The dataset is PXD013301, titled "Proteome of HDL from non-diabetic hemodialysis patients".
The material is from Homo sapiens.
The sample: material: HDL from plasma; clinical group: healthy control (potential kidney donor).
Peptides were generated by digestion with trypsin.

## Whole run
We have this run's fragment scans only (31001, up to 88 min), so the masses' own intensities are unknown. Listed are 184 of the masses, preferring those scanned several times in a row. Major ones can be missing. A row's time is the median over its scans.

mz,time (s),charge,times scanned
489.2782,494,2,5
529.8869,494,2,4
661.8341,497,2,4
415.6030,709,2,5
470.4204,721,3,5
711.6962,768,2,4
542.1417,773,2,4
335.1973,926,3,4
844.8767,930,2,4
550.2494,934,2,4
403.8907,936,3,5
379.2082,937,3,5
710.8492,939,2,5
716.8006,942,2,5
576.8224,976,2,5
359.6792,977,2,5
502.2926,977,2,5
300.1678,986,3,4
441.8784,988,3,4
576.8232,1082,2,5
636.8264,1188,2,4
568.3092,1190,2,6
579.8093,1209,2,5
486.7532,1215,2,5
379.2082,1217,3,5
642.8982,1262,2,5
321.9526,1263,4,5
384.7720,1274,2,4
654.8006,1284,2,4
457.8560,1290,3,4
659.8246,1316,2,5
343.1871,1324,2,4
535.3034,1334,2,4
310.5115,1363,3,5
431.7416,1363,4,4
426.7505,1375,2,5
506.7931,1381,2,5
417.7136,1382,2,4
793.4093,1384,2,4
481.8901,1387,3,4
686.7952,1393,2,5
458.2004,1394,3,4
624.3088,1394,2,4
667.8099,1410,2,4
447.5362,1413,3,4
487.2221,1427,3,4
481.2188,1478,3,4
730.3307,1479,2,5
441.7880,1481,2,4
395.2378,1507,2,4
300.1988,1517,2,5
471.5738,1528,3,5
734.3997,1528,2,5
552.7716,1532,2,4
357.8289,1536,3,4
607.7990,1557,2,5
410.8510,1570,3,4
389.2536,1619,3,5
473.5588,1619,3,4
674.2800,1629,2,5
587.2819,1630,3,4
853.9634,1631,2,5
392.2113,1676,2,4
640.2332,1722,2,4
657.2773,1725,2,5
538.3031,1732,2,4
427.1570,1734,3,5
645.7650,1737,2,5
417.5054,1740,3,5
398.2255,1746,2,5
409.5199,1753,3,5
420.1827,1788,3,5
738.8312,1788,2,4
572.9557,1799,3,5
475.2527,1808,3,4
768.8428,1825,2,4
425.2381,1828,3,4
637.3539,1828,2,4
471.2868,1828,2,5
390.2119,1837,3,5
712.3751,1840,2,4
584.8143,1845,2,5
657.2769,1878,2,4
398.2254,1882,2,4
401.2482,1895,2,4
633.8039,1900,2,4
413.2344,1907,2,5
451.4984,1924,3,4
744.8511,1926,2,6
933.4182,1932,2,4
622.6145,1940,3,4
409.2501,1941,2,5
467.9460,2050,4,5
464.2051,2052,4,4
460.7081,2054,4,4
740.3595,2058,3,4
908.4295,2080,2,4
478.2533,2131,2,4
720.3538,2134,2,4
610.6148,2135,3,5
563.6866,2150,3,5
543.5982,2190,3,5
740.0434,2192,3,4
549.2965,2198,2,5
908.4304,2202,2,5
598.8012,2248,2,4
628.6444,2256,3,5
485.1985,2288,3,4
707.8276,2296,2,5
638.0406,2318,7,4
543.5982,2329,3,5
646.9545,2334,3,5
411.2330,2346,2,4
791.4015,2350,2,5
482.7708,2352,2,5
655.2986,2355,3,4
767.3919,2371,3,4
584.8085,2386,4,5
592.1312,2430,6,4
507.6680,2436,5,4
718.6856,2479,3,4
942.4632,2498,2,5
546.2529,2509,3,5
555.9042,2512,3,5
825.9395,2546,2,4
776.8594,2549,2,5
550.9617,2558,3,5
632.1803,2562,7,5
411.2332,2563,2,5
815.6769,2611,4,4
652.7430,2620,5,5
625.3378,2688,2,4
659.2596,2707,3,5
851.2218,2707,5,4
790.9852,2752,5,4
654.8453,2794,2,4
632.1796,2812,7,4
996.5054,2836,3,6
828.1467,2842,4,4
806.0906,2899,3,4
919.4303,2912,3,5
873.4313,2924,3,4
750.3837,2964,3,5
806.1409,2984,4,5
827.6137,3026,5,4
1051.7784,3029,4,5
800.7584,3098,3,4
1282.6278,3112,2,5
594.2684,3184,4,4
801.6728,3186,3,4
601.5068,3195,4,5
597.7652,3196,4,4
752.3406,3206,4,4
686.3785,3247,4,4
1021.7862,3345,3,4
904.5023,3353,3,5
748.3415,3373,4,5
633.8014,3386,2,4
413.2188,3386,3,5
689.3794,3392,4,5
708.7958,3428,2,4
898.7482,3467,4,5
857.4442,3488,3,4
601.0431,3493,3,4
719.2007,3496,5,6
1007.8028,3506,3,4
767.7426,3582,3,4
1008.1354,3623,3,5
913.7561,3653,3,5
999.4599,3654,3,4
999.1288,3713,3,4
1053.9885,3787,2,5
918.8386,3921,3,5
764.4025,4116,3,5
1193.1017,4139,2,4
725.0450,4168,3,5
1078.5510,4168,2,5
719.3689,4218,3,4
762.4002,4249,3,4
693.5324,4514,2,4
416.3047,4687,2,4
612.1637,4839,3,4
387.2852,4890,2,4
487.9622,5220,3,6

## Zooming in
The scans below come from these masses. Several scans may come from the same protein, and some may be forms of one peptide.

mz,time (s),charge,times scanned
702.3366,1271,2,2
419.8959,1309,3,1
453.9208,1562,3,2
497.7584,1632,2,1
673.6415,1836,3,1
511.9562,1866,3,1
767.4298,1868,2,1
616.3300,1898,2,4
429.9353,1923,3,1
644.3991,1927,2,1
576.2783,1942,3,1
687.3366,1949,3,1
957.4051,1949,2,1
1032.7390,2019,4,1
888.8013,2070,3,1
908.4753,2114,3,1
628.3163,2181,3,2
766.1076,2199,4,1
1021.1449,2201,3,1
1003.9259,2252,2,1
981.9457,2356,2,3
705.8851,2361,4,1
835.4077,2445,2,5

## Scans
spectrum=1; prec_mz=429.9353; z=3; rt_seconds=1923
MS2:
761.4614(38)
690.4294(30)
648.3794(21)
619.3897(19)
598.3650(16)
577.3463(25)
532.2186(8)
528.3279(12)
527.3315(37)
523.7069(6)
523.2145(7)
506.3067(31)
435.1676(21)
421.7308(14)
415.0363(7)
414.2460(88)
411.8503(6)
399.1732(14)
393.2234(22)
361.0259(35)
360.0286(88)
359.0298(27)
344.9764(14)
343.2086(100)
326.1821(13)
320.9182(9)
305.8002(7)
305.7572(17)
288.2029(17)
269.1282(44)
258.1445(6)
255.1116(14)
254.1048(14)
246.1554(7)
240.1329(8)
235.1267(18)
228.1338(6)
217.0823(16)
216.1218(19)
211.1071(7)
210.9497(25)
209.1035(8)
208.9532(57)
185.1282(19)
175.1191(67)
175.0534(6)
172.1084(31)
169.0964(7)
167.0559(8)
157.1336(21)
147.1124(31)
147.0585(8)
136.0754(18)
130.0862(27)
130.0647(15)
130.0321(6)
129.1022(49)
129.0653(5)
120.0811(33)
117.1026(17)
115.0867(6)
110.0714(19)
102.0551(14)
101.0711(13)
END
Matched peaks: 175.1191 -> y1 +R | 246.1554 -> y2 +A | 343.2086 -> y3 +P | 172.1084 -> y3(2+) | 414.2460 -> y4 +A | 527.3315 -> y5 +L | 598.3650 -> y6 +A | 185.1282 -> b2 +LA | 393.2234 -> b4 +HA | 506.3067 -> b5 +L | 619.3897 -> b6 +L | 690.4294 -> b7 +A | 761.4614 -> b8 +A | 326.1821 -> y3-NH3 | 157.1336 -> a2 | 240.1329 -> APA internal | 110.0714 -> Imm-H
Call: LAHALLAALAPAR, confident

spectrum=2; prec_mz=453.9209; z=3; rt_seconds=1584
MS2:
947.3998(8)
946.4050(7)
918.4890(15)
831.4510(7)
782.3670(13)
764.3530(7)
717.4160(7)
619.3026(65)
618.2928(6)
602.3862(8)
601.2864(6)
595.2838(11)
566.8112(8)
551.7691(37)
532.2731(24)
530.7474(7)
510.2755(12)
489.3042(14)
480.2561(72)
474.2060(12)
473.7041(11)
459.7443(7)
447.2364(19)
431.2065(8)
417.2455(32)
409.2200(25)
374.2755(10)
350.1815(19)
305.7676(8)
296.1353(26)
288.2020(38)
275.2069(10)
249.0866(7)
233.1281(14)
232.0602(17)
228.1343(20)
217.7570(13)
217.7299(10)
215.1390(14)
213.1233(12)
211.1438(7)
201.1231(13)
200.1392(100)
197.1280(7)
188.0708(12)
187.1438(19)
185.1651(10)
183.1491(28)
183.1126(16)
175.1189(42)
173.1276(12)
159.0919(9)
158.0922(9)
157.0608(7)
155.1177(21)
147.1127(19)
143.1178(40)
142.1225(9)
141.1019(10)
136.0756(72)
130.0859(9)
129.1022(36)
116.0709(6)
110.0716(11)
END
Matched peaks: 147.1127 -> y1 +K | 275.2069 -> y2 +K | 374.2755 -> y3 +V | 489.3042 -> y4 +D | 602.3862 -> y5 +I | 717.4160 -> y6 +N(deam) | 831.4510 -> y7 +N | 918.4890 -> y8 +S | 459.7443 -> y8(2+) | 510.2755 -> y9(2+) +T | 566.8112 -> y10(2+) +L | 228.1343 -> b2 +NI | 129.1022 -> y1-H2O | 130.0859 -> y1-NH3 | 200.1392 -> a2
Call: NILTSNN(deam)IDVKK, probable; NILTSN(deam)NIDVKK, unlikely

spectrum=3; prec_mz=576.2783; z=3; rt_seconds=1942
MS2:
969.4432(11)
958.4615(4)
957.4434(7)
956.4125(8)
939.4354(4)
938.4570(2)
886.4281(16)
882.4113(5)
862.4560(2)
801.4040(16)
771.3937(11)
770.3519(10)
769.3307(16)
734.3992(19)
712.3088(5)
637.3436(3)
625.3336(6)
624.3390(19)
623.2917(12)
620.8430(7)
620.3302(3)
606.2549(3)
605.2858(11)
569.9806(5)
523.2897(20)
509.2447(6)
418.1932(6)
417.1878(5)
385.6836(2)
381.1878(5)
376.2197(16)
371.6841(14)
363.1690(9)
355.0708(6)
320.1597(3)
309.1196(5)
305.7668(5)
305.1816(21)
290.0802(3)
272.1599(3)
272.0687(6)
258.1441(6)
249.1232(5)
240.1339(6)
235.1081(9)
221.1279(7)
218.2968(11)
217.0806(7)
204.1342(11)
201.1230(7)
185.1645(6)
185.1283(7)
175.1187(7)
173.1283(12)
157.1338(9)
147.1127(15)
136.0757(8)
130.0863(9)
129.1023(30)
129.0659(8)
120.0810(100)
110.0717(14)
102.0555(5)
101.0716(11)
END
Matched peaks: 147.1127 -> y1 +K | 204.1342 -> y2 +G | 305.1816 -> y3 +T | 376.2197 -> y4 +A | 523.2897 -> y5 +F | 624.3390 -> y6 +T | 771.3937 -> y7 +F | 886.4281 -> y8 +D | 381.1878 -> b4 | 509.2447 -> b5 +Q | 623.2917 -> b6 +N | 770.3519 -> b7 +F | 385.6836 -> b7(2+) | 956.4125 -> b9 +AD | 129.1023 -> y1-H2O | 130.0863 -> y1-NH3 | 605.2858 -> b6-H2O | 606.2549 -> b6-NH3 | 221.1279 -> FT-CO internal | 249.1232 -> FT internal | 320.1597 -> TFA internal | 101.0716 -> Imm-Q | 110.0717 -> Imm-H | 120.0810 -> Imm-F
Call: GSVHQNFADFTFATGK, confident

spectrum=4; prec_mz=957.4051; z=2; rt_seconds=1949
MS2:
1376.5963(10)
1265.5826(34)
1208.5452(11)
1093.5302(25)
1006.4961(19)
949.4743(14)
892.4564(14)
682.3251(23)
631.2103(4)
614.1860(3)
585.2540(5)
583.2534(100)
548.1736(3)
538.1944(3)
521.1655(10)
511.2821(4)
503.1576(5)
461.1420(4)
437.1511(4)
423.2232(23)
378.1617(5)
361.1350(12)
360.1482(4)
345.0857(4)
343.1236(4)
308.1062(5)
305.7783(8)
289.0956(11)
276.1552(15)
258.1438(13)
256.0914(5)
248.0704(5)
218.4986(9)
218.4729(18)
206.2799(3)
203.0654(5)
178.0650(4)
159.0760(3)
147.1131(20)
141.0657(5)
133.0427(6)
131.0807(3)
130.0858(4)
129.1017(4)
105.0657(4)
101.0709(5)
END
Matched peaks: 147.1131 -> y1 +K | 276.1552 -> y2 +E | 423.2232 -> y3 +F | 583.2534 -> y4 +C(cam) | 682.3251 -> y5 +V | 892.4564 -> y7 +PL | 949.4743 -> y8 +G | 1006.4961 -> y9 +G | 1093.5302 -> y10 +S | 1265.5826 -> y12 +GD | 159.0760 -> b2 +GT | 361.1350 -> b4 +DS | 521.1655 -> b5 +C(cam) | 129.1017 -> y1-H2O | 130.0858 -> y1-NH3 | 258.1438 -> y2-H2O | 141.0657 -> b2-H2O | 256.0914 -> b3-H2O | 343.1236 -> b4-H2O | 503.1576 -> b5-H2O | 631.2103 -> b6-H2O | 131.0807 -> a2 | 203.0654 -> DS internal | 248.0704 -> SC(cam) internal | 289.0956 -> C(cam)Q internal | 308.1062 -> C(cam)F internal | 437.1511 -> C(cam)FE internal | 461.1420 -> C(cam)QGD internal | 101.0709 -> Imm-Q | 133.0427 -> Imm-C(cam)
Call: GTDSC(cam)QGDSGGPLVC(cam)FEK, confident

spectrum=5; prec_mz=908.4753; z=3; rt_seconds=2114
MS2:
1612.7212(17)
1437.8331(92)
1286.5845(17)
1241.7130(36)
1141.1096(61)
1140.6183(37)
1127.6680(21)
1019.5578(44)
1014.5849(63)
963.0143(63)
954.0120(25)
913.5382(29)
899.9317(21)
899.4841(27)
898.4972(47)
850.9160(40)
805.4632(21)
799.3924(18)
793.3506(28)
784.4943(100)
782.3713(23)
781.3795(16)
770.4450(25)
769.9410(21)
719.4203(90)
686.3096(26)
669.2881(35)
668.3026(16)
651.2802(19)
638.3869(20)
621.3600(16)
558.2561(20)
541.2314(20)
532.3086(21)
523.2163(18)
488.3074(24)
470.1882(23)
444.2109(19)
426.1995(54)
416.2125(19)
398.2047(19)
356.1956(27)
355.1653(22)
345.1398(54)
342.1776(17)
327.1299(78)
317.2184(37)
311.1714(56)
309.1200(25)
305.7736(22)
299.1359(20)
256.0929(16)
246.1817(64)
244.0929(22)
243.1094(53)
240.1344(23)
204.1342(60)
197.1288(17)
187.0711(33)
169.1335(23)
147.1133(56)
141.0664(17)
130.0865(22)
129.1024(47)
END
Matched peaks: 147.1133 -> y1 +K | 246.1817 -> y2 +V | 488.3074 -> y4 +LE | 784.4943 -> y7 +PAK | 913.5382 -> y8 +E | 1014.5849 -> y9 +T | 1127.6680 -> y10 +L | 1241.7130 -> y11 +N | 621.3600 -> y11(2+) | 1437.8331 -> y13 +PV | 719.4203 -> y13(2+) | 769.9410 -> y14(2+) +T | 805.4632 -> y15(2+) +A | 898.4972 -> y17(2+) +GE | 963.0143 -> y18(2+) +E | 1019.5578 -> y19(2+) +I | 1140.6183 -> y21(2+) +NQ | 187.0711 -> b2 +AD | 244.0929 -> b3 +G | 345.1398 -> b4 +T | 444.2109 -> b5 +V | 558.2561 -> b6 +N | 686.3096 -> b7 +Q | 799.3924 -> b8 +I | 1286.5845 -> b13 | 129.1024 -> y1-H2O | 130.0865 -> y1-NH3 | 954.0120 -> y18-H2O(2+) | 327.1299 -> b4-H2O | 426.1995 -> b5-H2O | 541.2314 -> b6-NH3 | 668.3026 -> b7-H2O | 669.2881 -> b7-NH3 | 781.3795 -> b8-H2O | 782.3713 -> b8-NH3 | 416.2125 -> a5 | 169.1335 -> PV-CO internal | 197.1288 -> PV internal | 243.1094 -> NQ internal | 311.1714 -> PVN internal | 342.1776 -> VNQ internal | 356.1956 -> NQI internal | 638.3869 -> PAKLEV internal | 770.4450 -> y14(2+)+i
Call: ADGTVNQIEGEATPVNLTEPAKLEVK, confident
Likely also present: DSGRDYVSQFEGSALGK/2 at m/z 908.43, with 204.1342 -> y2 | 317.2184 -> y3 | 532.3086 -> y6 | 793.3506 -> b7 | 1612.7212 -> b15

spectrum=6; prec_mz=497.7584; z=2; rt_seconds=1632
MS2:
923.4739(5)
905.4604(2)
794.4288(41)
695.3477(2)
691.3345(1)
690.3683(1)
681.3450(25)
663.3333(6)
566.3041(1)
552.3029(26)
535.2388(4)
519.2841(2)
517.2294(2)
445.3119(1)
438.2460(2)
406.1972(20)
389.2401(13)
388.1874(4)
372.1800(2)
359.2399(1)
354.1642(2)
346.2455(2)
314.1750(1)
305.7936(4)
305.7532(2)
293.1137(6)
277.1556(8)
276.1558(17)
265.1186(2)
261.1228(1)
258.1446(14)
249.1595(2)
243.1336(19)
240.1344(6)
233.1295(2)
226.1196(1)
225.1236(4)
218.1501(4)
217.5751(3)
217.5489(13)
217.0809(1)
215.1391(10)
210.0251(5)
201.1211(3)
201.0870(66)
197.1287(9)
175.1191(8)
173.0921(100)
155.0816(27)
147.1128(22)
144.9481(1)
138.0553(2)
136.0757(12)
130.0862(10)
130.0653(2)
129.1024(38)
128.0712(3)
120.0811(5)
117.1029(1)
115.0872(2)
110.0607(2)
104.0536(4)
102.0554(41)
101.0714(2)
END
Matched peaks: 147.1128 -> y1 +K | 276.1558 -> y2 +E | 389.2401 -> y3 +L | 552.3029 -> y4 +Y | 681.3450 -> y5 +E | 794.4288 -> y6 +I | 923.4739 -> y7 +E | 201.0870 -> b2 +AE | 314.1750 -> b3 +I | 129.1024 -> y1-H2O | 130.0862 -> y1-NH3 | 258.1446 -> y2-H2O | 663.3333 -> y5-H2O | 905.4604 -> y7-H2O | 173.0921 -> a2 | 215.1391 -> EI-CO internal | 225.1236 -> EI-H2O internal | 243.1336 -> EI internal | 249.1595 -> YL-CO internal | 265.1186 -> EY-CO internal | 277.1556 -> YL internal | 293.1137 -> EY internal | 388.1874 -> IEY-H2O internal | 406.1972 -> IEY internal | 519.2841 -> IEYL internal | 535.2388 -> EIEY internal | 102.0554 -> Imm-E | 136.0757 -> Imm-Y
Call: AEIEYLEK, confident

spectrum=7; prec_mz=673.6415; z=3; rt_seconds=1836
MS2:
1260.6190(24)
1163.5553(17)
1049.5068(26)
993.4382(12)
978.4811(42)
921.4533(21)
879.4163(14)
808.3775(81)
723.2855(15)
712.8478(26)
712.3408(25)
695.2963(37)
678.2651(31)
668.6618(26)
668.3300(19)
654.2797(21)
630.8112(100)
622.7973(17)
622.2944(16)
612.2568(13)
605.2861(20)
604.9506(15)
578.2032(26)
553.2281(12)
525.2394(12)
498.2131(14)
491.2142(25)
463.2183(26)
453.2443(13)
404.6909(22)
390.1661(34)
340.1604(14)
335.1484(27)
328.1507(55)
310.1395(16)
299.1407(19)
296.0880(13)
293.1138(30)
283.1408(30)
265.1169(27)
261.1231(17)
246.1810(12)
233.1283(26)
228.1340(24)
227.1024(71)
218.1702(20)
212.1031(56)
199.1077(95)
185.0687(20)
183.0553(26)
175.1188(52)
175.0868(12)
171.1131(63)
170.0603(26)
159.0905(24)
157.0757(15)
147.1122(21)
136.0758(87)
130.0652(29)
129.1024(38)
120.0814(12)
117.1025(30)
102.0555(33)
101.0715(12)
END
Matched peaks: nothing assigned
Call: unknown

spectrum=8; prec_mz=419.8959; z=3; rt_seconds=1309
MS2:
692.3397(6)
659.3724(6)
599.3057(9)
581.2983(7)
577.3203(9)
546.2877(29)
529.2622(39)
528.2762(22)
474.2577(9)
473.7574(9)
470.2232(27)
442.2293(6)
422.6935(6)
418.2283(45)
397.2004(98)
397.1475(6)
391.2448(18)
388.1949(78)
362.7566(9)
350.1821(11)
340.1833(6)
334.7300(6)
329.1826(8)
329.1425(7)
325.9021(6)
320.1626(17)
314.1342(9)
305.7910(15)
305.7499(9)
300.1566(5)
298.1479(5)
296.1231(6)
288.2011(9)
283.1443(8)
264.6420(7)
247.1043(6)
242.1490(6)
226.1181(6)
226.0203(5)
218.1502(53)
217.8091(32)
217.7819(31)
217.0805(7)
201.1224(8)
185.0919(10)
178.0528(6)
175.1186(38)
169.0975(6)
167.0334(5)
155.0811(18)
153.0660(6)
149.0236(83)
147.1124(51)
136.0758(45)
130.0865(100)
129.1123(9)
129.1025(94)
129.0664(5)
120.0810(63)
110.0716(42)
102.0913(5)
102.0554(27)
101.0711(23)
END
Matched peaks: 175.1186 -> y1 +R | 546.2877 -> y4 +NAW | 659.3724 -> y5 +L | 129.0664 -> b1 +(cam)-A | 242.1490 -> b2 +L | 528.2762 -> b5 +QAS | 599.3057 -> b6 +A | 529.2622 -> y4-NH3 | 581.2983 -> b6-H2O | 101.0711 -> a1 | 129.1123 -> Imm-R
Call: (cam)-ALQASALNAWR, possible

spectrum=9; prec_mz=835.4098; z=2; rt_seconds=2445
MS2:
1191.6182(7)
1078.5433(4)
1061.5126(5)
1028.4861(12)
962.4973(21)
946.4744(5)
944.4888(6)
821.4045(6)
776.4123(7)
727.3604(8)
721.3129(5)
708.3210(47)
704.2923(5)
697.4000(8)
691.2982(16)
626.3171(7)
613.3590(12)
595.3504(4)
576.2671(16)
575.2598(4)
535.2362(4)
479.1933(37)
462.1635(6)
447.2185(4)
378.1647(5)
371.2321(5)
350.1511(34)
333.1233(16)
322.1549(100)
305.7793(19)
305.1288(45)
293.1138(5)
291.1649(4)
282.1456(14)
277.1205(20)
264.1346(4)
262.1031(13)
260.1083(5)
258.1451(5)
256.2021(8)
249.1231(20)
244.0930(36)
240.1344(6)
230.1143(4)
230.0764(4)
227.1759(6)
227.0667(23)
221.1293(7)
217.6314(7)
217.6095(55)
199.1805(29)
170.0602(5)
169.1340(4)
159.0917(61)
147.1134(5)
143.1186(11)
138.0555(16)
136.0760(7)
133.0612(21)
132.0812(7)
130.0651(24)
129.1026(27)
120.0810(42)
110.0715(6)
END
Matched peaks: 133.0612 -> y1 +N | 262.1031 -> y2 +E | 708.3210 -> y6 | 821.4045 -> y7 +I | 1078.5433 -> y9 +EK | 1191.6182 -> y10 +I | 350.1511 -> b2 +WY | 479.1933 -> b3 +E | 721.3129 -> b5 +IE | 962.4973 -> b7 +KI | 244.0930 -> y2-H2O | 691.2982 -> y6-NH3 | 1061.5126 -> y9-NH3 | 944.4888 -> b7-H2O | 322.1549 -> a2 | 221.1293 -> TF-CO internal | 240.1344 -> EK-H2O internal | 249.1231 -> TF internal | 258.1451 -> EK internal | 277.1205 -> FE internal | 293.1138 -> YE internal | 371.2321 -> IEK internal | 378.1647 -> TFE internal | 576.2671 -> PTTFE internal | 120.0810 -> Imm-F | 136.0760 -> Imm-Y | 159.0917 -> Imm-W
Call: WYEIEKIPTTFEN, confident

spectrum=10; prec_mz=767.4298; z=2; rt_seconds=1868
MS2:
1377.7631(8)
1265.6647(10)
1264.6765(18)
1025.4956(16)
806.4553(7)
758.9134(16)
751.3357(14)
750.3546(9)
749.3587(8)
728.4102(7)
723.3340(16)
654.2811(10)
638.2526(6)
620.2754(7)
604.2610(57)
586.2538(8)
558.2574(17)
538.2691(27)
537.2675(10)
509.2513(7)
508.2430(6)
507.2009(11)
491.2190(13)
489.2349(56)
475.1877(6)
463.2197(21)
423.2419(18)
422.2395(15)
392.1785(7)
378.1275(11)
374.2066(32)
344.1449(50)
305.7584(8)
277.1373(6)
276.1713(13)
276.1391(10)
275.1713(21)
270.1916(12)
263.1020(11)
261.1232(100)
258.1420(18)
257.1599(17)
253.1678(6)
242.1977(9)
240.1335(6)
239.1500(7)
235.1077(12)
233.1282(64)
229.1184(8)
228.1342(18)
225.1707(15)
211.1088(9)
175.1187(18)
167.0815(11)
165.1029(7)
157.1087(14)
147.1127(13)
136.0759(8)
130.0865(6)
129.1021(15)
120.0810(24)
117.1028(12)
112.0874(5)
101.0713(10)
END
Matched peaks: 175.1187 -> y1 +R | 276.1713 -> y2 +T | 728.4102 -> y7 | 1264.6765 -> y11 | 1377.7631 -> y12 +I | 270.1916 -> b2 +RI | 806.4553 -> b6 | 157.1087 -> y1-H2O | 253.1678 -> b2-NH3 | 242.1977 -> a2 | 758.9134 -> precursor-NH3(2+) | 112.0874 -> Imm-R-NH3 | 136.0759 -> Imm-Y
Call: RIPLYYPNAGLTR, probable

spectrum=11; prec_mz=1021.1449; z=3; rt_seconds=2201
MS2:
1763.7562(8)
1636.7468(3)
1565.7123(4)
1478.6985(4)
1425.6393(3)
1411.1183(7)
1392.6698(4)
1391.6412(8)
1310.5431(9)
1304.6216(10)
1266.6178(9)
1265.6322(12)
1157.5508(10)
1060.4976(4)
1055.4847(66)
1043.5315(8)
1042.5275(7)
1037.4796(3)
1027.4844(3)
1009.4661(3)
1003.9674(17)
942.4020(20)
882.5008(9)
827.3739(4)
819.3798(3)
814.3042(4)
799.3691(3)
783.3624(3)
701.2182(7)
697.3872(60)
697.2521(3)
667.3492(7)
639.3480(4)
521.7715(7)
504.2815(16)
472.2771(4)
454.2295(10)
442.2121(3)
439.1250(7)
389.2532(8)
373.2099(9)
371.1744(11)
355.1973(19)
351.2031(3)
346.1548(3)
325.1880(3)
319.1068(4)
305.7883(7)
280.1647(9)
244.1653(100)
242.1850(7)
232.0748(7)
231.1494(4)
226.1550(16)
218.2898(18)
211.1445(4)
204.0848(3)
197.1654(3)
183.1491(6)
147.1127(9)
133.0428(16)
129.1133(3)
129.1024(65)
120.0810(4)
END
Matched peaks: 147.1127 -> y1 +K | 244.1653 -> y2 +P | 373.2099 -> y3 +E | 472.2771 -> y4 +V | 697.3872 -> y6 +PQ | 882.5008 -> y8 +GK | 1042.5275 -> y9 +C(cam) | 521.7715 -> y9(2+) | 1157.5508 -> y10 +D | 1304.6216 -> y11 +F | 1391.6412 -> y12 +S | 1478.6985 -> y13 +S | 1565.7123 -> y14 +S | 783.3624 -> y14(2+) | 1636.7468 -> y15 +A | 1003.9674 -> y18(2+) +PLC(cam) | 1060.4976 -> y19(2+) +I | 242.1850 -> b2 +KL | 389.2532 -> b3 +F | 504.2815 -> b4 +D | 667.3492 -> b5 +Y | 827.3739 -> b6 +C(cam) | 942.4020 -> b7 +D | 1055.4847 -> b8 +I | 1265.6322 -> b10 +PL | 1425.6393 -> b11 +C(cam) | 129.1024 -> y1-H2O | 226.1550 -> y2-H2O | 355.1973 -> y3-H2O | 1037.4796 -> b8-H2O | 639.3480 -> a5 | 1027.4844 -> a8 | 183.1491 -> IP-CO internal | 211.1445 -> IP internal | 232.0748 -> C(cam)A internal | 319.1068 -> C(cam)AS internal | 325.1880 -> PQV internal | 346.1548 -> C(cam)GK internal | 371.1744 -> PLC(cam) internal | 439.1250 -> DYC(cam) internal | 442.2121 -> PLC(cam)A internal | 454.2295 -> PQVE internal | 120.0810 -> Imm-F | 133.0428 -> Imm-C(cam) | 1043.5315 -> y9+i
Call: KLFDYC(cam)DIPLC(cam)ASSSFDC(cam)GKPQVEPK, confident

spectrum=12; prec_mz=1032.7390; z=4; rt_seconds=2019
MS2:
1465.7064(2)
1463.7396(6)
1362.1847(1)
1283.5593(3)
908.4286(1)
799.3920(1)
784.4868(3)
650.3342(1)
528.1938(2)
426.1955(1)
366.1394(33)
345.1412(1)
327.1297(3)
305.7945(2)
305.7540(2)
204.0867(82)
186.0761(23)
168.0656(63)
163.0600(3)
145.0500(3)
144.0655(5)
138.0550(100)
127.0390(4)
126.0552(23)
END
Matched peaks: nothing assigned
Call: no confident match

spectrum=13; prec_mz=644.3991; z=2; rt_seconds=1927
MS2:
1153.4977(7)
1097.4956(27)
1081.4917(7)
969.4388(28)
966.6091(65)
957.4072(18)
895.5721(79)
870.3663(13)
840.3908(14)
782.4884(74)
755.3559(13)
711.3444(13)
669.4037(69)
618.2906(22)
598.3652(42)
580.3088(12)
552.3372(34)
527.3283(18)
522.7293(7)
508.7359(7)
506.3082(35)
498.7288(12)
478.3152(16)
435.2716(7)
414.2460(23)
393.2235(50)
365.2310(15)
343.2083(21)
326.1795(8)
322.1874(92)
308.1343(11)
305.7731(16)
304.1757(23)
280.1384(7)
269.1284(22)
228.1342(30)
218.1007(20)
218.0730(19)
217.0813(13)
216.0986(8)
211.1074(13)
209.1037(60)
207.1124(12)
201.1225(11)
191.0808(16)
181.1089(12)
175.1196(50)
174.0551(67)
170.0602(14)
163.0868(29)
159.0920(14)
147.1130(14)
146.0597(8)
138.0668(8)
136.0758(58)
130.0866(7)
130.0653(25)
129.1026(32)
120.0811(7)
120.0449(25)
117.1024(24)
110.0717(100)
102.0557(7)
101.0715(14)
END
Same neutral mass as scan 1, at another charge and at about the same time. The peaks in common include that scan's b4, b5, y1, y3, y4, y5 and y6.
Matched peaks: 175.1196 -> y1 +R | 343.2083 -> y3 +PA | 414.2460 -> y4 +A | 527.3283 -> y5 +L | 598.3652 -> y6 +A | 669.4037 -> y7 +A | 782.4884 -> y8 +L | 895.5721 -> y9 +L | 966.6091 -> y10 +A | 552.3372 -> y11(2+) +H | 322.1874 -> b3 +LAH | 393.2235 -> b4 +A | 506.3082 -> b5 +L | 326.1795 -> y3-NH3 | 304.1757 -> b3-H2O | 365.2310 -> a4 | 478.3152 -> a5 | 181.1089 -> AH-CO internal | 209.1037 -> AH internal | 280.1384 -> AHA internal | 435.2716 -> HALL internal | 110.0717 -> Imm-H
Call: LAHALLAALAPAR, confident

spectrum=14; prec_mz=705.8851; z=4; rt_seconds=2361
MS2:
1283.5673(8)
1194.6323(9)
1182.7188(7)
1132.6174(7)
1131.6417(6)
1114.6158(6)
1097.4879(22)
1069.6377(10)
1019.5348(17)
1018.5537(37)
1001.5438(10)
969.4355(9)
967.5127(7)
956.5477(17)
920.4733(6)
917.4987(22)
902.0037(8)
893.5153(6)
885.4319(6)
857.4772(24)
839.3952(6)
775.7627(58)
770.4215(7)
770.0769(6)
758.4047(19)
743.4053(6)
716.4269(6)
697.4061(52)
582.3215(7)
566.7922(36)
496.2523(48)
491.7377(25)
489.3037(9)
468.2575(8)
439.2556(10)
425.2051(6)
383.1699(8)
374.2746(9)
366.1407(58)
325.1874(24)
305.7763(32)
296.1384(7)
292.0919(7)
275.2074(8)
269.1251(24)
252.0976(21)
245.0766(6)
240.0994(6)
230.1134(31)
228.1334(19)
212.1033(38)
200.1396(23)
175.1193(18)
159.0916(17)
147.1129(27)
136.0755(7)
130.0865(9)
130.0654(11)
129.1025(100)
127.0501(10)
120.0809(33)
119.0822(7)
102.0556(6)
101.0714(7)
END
Matched peaks: 147.1129 -> y1 +K | 275.2074 -> y2 +K | 374.2746 -> y3 +V | 489.3037 -> y4 +D | 716.4269 -> y6 +NI | 917.4987 -> y8 +SN | 1018.5537 -> y9 +T | 1131.6417 -> y10 +L | 1001.5438 -> y18(2+) | 1114.6158 -> y20(2+) +PE | 743.4053 -> y20(3+) | 775.7627 -> y21(3+) +P | 269.1251 -> b2 +(cam)-NP | 383.1699 -> b3 +N | 496.2523 -> b4 +L | 1019.5348 -> b9 | 902.0037 -> b16(2+) | 129.1025 -> y1-H2O | 130.0865 -> y1-NH3 | 252.0976 -> b2-NH3 | 366.1407 -> b3-NH3 | 468.2575 -> a4 | 325.1874 -> PNL internal | 425.2051 -> PPET internal | 102.0556 -> Imm-E
Call: (cam)-NPNLPPETVDSLKNILTSNNIDVKK, possible

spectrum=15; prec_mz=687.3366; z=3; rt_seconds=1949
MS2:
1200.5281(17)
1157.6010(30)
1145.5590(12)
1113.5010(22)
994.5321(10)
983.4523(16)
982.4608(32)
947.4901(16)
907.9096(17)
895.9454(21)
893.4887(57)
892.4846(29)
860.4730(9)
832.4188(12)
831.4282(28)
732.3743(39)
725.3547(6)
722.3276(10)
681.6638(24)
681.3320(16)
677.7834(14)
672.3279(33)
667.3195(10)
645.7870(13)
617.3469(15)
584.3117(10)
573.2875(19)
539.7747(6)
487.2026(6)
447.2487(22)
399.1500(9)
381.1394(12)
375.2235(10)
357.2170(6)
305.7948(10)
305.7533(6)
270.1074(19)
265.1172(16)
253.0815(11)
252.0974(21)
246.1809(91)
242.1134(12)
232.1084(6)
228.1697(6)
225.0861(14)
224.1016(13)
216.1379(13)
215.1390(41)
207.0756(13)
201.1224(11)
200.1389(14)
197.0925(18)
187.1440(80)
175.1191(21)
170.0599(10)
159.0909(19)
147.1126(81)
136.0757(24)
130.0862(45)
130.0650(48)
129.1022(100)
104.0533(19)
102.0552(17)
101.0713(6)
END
Matched peaks: 147.1126 -> y1 +K | 246.1809 -> y2 +V | 375.2235 -> y3 +E | 617.3469 -> y5 +LE | 732.3743 -> y6 +D | 860.4730 -> y7 +K | 1200.5281 -> b10 | 722.3276 -> b12(2+) +KD | 907.9096 -> b15(2+) +LEE | 129.1022 -> y1-H2O | 130.0862 -> y1-NH3 | 228.1697 -> y2-H2O | 102.0552 -> a1 | 681.3320 -> precursor-H2O(3+) | 681.6638 -> precursor-NH3(3+) | 487.2026 -> DLEE internal | 104.0533 -> Imm-M
Call: ETASLRQ(deam)EM(ox)HKDLEEVK, likely

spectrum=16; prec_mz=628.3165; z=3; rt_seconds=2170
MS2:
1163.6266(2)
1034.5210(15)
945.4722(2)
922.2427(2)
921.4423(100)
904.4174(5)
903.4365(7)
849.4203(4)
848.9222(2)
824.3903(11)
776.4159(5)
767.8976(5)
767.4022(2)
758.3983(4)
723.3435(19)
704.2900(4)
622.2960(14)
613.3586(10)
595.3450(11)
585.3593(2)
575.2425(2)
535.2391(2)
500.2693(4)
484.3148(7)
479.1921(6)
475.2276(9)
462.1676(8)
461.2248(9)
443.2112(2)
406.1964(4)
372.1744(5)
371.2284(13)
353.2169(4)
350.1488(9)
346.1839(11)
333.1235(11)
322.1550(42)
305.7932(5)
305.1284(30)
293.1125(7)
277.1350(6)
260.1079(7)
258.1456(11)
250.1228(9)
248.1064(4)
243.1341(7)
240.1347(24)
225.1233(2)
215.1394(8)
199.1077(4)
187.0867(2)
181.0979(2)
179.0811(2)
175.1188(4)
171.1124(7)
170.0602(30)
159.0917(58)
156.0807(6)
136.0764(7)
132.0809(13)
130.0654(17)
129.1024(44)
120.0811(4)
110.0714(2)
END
Against scan 9, the neutral mass is about 213.12 Da heavier. Recurring here: that scan's b2 and b3. Shifted by that mass: that scan's y1 to 346.1839 (y3 here), y2 to 475.2276 (y4 here), y6 to 921.4423 (y8 here), y7 to 1034.5210 (y9 here).
Matched peaks: 175.1188 -> y1 +R | 346.1839 -> y3 +NG | 475.2276 -> y4 +E | 622.2960 -> y5 +F | 723.3435 -> y6 +T | 824.3903 -> y7 +T | 921.4423 -> y8 +P | 461.2248 -> y8(2+) | 1034.5210 -> y9 +I | 767.4022 -> y13(2+) | 848.9222 -> y14(2+) +Y | 350.1488 -> b2 +WY | 479.1921 -> b3 +E | 849.4203 -> b6 +IEK | 903.4365 -> y8-H2O | 904.4174 -> y8-NH3 | 758.3983 -> y13-H2O(2+) | 945.4722 -> b7-NH3 | 322.1550 -> a2 | 171.1124 -> PT-CO internal | 181.0979 -> PT-H2O internal | 199.1077 -> PT internal | 215.1394 -> EI-CO internal | 225.1233 -> EI-H2O internal | 240.1347 -> EK-H2O internal | 243.1341 -> EI internal | 258.1456 -> EK internal | 293.1125 -> YE internal | 353.2169 -> IEK-H2O internal | 371.2284 -> IEK internal | 372.1744 -> EIE internal | 406.1964 -> YEI internal | 484.3148 -> IEKI internal | 500.2693 -> EIEK internal | 535.2391 -> YEIE internal | 120.0811 -> Imm-F | 136.0764 -> Imm-Y | 159.0917 -> Imm-W
Call: WYEIEKIPTTFENGR, confident

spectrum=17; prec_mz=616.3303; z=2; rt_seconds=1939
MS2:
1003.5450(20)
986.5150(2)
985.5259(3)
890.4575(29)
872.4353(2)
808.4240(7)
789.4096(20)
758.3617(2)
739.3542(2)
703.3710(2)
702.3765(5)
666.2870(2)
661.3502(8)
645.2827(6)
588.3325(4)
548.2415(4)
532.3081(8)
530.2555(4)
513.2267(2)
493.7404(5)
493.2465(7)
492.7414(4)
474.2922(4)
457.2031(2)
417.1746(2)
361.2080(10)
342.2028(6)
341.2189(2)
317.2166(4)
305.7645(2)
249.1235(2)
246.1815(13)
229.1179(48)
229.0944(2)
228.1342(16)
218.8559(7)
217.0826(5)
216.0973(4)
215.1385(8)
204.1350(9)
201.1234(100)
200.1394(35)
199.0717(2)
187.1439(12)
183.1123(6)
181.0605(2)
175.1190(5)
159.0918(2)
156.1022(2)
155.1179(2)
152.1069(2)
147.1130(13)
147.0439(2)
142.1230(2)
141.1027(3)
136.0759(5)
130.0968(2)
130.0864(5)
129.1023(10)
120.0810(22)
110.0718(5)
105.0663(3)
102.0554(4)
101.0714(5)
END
Relative to scan 2, this peptide measures about 128.09 Da lighter. Recurring here: that scan's y1. Moved by the same mass: scan 2's y3 to 246.1815 (y2 here), y4 to 361.2080 (y3 here), y5 to 474.2922 (y4 here).
Matched peaks: 147.1130 -> y1 +K | 246.1815 -> y2 +V | 361.2080 -> y3 +D | 474.2922 -> y4 +I | 588.3325 -> y5 +N | 702.3765 -> y6 +N | 789.4096 -> y7 +S | 890.4575 -> y8 +T | 1003.5450 -> y9 +L | 229.1179 -> b2 +N(deam)I | 342.2028 -> b3 +L | 758.3617 -> b7 | 129.1023 -> y1-H2O | 130.0864 -> y1-NH3 | 985.5259 -> y9-H2O | 986.5150 -> y9-NH3 | 201.1234 -> a2 | 187.1439 -> LT-CO internal | 200.1394 -> NI-CO internal | 215.1385 -> LT internal | 228.1342 -> NI internal | 229.0944 -> NN internal | 417.1746 -> TSNN internal | 457.2031 -> NNID internal
Call: N(deam)ILTSNNIDVK, confident

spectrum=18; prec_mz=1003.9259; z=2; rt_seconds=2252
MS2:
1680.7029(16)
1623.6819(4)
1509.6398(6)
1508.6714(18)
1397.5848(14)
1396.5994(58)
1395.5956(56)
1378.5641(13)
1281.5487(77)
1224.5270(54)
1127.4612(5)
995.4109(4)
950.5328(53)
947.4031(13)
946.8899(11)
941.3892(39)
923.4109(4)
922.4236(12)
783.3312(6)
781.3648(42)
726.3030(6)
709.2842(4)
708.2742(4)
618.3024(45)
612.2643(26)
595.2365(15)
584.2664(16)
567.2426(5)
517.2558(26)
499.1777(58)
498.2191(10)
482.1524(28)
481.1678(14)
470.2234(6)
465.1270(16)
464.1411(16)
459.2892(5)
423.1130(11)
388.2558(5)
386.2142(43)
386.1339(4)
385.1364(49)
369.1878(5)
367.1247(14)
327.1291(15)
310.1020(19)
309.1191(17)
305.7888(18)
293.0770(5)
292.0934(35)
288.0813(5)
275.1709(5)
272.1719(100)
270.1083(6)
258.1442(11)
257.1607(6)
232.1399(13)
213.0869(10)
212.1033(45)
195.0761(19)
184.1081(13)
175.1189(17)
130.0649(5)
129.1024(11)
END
Matched peaks: 175.1189 -> y1 +R | 272.1719 -> y2 +P | 386.2142 -> y3 +N | 517.2558 -> y4 +M | 618.3024 -> y5 +T | 781.3648 -> y6 +Y | 941.3892 -> y7 +C(cam) | 1127.4612 -> y8 +W | 1224.5270 -> y9 +P | 1281.5487 -> y10 +G | 1395.5956 -> y11 +N | 1508.6714 -> y12 +I | 1623.6819 -> y13 +D | 1680.7029 -> y14 +G | 946.8899 -> y16(2+) +PD | 212.1033 -> b2 +NP | 327.1291 -> b3 +D | 499.1777 -> b5 +GD | 612.2643 -> b6 +I | 726.3030 -> b7 +N | 783.3312 -> b8 +G | 369.1878 -> y3-NH3 | 1378.5641 -> y11-NH3 | 195.0761 -> b2-NH3 | 309.1191 -> b3-H2O | 310.1020 -> b3-NH3 | 367.1247 -> b4-NH3 | 481.1678 -> b5-H2O | 482.1524 -> b5-NH3 | 595.2365 -> b6-NH3 | 709.2842 -> b7-NH3 | 184.1081 -> a2 | 584.2664 -> a6 | 995.4109 -> precursor-NH3(2+) | 213.0869 -> PD internal | 270.1083 -> PDG internal | 288.0813 -> DGD internal | 385.1364 -> PDGD internal | 498.2191 -> PDGDI internal | 1396.5994 -> y11+i
Call: NPDGDINGPWC(cam)YTMNPR, confident

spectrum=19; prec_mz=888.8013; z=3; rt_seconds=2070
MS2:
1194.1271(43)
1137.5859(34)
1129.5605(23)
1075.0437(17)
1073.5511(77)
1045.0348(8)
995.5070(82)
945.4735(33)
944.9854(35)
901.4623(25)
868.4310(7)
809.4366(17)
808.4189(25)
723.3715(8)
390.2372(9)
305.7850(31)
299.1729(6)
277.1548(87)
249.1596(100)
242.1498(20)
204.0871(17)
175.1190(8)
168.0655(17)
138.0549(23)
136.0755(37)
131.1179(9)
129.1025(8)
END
Matched peaks: 175.1190 -> y1 +R | 723.3715 -> y13(2+) | 808.4189 -> y15(2+) +GL | 901.4623 -> y16(2+) +W | 944.9854 -> y17(2+) +S | 995.5070 -> y18(2+) +T | 1045.0348 -> y19(2+) +V | 1073.5511 -> y20(2+) +G | 1137.5859 -> y21(2+) +Q | 1194.1271 -> y22(2+) +L | 277.1548 -> b2 +YI | 390.2372 -> b3 +L | 249.1596 -> a2 | 242.1498 -> LQ internal | 299.1729 -> LQG internal | 136.0755 -> Imm-Y
Call: YILQGVTSWGLGC(cam)ARPNKPGVYAR via the M+1 peak, probable

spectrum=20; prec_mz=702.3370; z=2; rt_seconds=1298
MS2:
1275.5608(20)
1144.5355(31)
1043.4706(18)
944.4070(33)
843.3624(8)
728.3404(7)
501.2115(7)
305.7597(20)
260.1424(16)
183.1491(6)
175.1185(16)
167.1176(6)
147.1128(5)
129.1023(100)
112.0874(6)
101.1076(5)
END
Matched peaks: 147.1128 -> y1 +K | 501.2115 -> y4 +N(-nh3)C(cam)P | 728.3404 -> y6 +QV | 843.3624 -> y7 +D | 944.4070 -> y8 +T | 1043.4706 -> y9 +V | 1144.5355 -> y10 +T | 1275.5608 -> y11 +M | 260.1424 -> b2 +KM | 129.1023 -> y1-H2O | 101.1076 -> a1
Call: KMTVTDQVN(-nh3)C(cam)PK, likely; KMTVTDQ(-nh3)VNC(cam)PK, unlikely

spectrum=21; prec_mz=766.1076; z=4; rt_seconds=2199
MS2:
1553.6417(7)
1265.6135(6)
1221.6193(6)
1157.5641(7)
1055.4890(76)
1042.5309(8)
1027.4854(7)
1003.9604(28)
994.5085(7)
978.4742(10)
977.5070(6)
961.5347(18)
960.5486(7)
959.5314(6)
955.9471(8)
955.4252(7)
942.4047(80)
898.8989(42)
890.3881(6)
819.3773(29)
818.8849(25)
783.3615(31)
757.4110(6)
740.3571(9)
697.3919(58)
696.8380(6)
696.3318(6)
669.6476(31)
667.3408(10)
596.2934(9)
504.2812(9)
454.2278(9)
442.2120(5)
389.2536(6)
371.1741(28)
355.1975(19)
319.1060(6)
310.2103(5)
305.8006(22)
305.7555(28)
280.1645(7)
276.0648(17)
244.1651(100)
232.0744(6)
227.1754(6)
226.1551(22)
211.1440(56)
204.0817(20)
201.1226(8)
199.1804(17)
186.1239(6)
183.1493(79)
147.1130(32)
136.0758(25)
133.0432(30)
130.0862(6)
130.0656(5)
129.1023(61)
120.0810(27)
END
The same neutral mass as scan 11, at another charge and at about the same time. Shared peaks include that scan's b10, y1, y2, y6, y9, y10, y14(2+) and y18(2+).
Matched peaks: 147.1130 -> y1 +K | 244.1651 -> y2 +P | 697.3919 -> y6 | 1042.5309 -> y9 +C(cam)GK | 1157.5641 -> y10 +D | 696.3318 -> y12(2+) +SF | 783.3615 -> y14(2+) +SS | 818.8849 -> y15(2+) +A | 898.8989 -> y16(2+) +C(cam) | 955.4252 -> y17(2+) +L | 1003.9604 -> y18(2+) +P | 669.6476 -> y18(3+) | 389.2536 -> b3 +KLF | 504.2812 -> b4 +D | 667.3408 -> b5 +Y | 942.4047 -> b7 +C(cam)D | 1055.4890 -> b8 +I | 1265.6135 -> b10 +PL | 129.1023 -> y1-H2O | 130.0862 -> y1-NH3 | 226.1551 -> y2-H2O | 355.1975 -> y3-H2O | 890.3881 -> y16-NH3(2+) | 186.1239 -> b3-H2O(2+) | 1027.4854 -> a8 | 183.1493 -> IP-CO internal | 204.0817 -> C(cam)A-CO internal | 211.1440 -> IP internal | 232.0744 -> C(cam)A internal | 276.0648 -> C(cam)D internal | 319.1060 -> C(cam)AS internal | 371.1741 -> PLC(cam) internal | 442.2120 -> PLC(cam)A internal | 454.2278 -> PQVE internal | 120.0810 -> Imm-F | 133.0432 -> Imm-C(cam) | 136.0758 -> Imm-Y | 696.8380 -> y12(2+)+i
Call: KLFDYC(cam)DIPLC(cam)ASSSFDC(cam)GKPQVEPK, confident

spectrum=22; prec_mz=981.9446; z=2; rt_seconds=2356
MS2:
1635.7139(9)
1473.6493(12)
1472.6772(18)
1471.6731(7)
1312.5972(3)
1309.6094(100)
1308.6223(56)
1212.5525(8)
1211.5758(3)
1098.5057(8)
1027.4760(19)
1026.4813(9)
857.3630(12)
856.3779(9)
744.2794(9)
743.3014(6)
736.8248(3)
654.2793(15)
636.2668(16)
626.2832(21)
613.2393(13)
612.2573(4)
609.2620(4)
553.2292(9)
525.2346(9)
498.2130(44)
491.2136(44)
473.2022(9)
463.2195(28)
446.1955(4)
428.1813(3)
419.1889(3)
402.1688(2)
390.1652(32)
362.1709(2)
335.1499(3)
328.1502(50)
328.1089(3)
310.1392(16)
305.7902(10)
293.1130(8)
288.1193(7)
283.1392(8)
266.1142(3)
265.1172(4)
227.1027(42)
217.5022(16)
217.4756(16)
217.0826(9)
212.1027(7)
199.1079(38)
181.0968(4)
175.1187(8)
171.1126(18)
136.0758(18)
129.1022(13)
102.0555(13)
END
Matched peaks: 175.1187 -> y1 +R | 335.1499 -> y2 +C(cam) | 498.2130 -> y3 +Y | 613.2393 -> y4 +N(deam) | 744.2794 -> y5 +M | 857.3630 -> y6 +I | 1027.4760 -> y8 +GL | 1098.5057 -> y9 +A | 1212.5525 -> y10 +N | 1309.6094 -> y11 +P | 1472.6772 -> y12 +Y | 199.1079 -> b2 +TP | 328.1502 -> b3 +E | 491.2136 -> b4 +Y | 654.2793 -> b5 +Y | 181.0968 -> b2-H2O | 310.1392 -> b3-H2O | 473.2022 -> b4-H2O | 636.2668 -> b5-H2O | 171.1126 -> a2 | 463.2195 -> a4 | 626.2832 -> a5 | 212.1027 -> PN internal | 227.1027 -> PE internal | 265.1172 -> EY-CO internal | 283.1392 -> PNA internal | 293.1130 -> EY internal | 390.1652 -> PEY internal | 553.2292 -> PEYY internal | 102.0555 -> Imm-E | 136.0758 -> Imm-Y
Call: TPEYYPNAGLIMN(deam)YC(cam)R, confident

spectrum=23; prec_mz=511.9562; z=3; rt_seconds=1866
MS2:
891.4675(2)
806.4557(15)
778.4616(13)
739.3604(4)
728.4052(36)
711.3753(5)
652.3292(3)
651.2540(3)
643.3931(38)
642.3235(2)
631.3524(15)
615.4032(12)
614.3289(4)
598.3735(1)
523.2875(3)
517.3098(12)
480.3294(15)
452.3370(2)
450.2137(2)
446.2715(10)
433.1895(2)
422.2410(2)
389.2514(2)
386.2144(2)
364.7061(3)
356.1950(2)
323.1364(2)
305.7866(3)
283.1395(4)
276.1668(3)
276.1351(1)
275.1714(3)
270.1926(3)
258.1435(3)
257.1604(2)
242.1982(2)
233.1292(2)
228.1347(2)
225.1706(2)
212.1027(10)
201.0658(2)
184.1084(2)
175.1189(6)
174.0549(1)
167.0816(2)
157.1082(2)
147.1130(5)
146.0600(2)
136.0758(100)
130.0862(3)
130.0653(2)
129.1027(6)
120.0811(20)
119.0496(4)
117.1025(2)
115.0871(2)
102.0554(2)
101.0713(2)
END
The same neutral mass as scan 10, in a different charge state and at about the same time. Shared peaks include scan 10's b2, b6, y1, y2 and y7.
Matched peaks: 175.1189 -> y1 +R | 276.1668 -> y2 +T | 389.2514 -> y3 +L | 446.2715 -> y4 +G | 517.3098 -> y5 +A | 631.3524 -> y6 +N | 728.4052 -> y7 +P | 364.7061 -> y7(2+) | 891.4675 -> y8 +Y | 270.1926 -> b2 +RI | 480.3294 -> b4 +PL | 643.3931 -> b5 +Y | 806.4557 -> b6 +Y | 157.1082 -> y1-H2O | 614.3289 -> y6-NH3 | 711.3753 -> y7-NH3 | 356.1950 -> y7-NH3(2+) | 242.1982 -> a2 | 452.3370 -> a4 | 778.4616 -> a6 | 184.1084 -> PN-CO internal | 212.1027 -> PN internal | 283.1395 -> PNA internal | 136.0758 -> Imm-Y
Call: RIPLYYPNAGLTR, confident

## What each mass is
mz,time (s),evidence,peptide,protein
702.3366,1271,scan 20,KMTVTDQVN(-nh3)C(cam)PK (uncertain),"APOD, if the peptide is right"
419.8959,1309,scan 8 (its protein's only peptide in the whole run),(cam)-ALQASALNAWR (only a guess),"ALDOC, if the peptide is right (rests on one peptide)"
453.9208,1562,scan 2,NILTSNN(deam)IDVKK (site uncertain),APOD
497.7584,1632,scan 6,AEIEYLEK,SELL
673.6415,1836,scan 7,unknown,-
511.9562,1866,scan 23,RIPLYYPNAGLTR,LPA
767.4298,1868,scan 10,RIPLYYPNAGLTR,LPA
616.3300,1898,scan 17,N(deam)ILTSNNIDVK,APOD
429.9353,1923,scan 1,LAHALLAALAPAR,SHH
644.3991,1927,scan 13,LAHALLAALAPAR,SHH
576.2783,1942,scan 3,GSVHQNFADFTFATGK,PLA2G7
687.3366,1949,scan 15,ETASLRQ(deam)EM(ox)HKDLEEVK (uncertain),"APOA1 of Bos taurus, a contaminant, if the peptide is right"
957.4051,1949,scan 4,GTDSC(cam)QGDSGGPLVC(cam)FEK,LPA (or a close relative)
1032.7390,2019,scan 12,unknown,-
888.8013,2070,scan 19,YILQGVTSWGLGC(cam)ARPNKPGVYAR via the M+1 peak,LPA
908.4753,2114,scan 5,ADGTVNQIEGEATPVNLTEPAKLEVK,APOD
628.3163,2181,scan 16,WYEIEKIPTTFENGR,APOD
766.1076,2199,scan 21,KLFDYC(cam)DIPLC(cam)ASSSFDC(cam)GKPQVEPK,LPA
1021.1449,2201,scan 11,KLFDYC(cam)DIPLC(cam)ASSSFDC(cam)GKPQVEPK,LPA
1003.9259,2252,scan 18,NPDGDINGPWC(cam)YTMNPR,LPA
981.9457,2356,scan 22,TPEYYPNAGLIMN(deam)YC(cam)R,LPA
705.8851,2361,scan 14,(cam)-NPNLPPETVDSLKNILTSNNIDVKK (only a guess),"APOD, if the peptide is right"
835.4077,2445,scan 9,WYEIEKIPTTFEN,APOD

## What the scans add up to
- Scans 2, 5, 9, 16 and 17: 5 peptides of Apolipoprotein D (APOD, P05090). These scans cover residues 46-60, 83-108 and 165-176 of its 189 residues. Scans 14 and 20 may belong here too.
- Scans 4, 10, 11, 18, 19, 21, 22 and 23: 6 peptides of Apolipoprotein(a) (LPA, P08519). These scans cover residues 177-192, 1422-1434, 1772-1814, 1982-1999 and 2002-2025 of its 2040 residues. 1 of the peptides could also come from a close relative.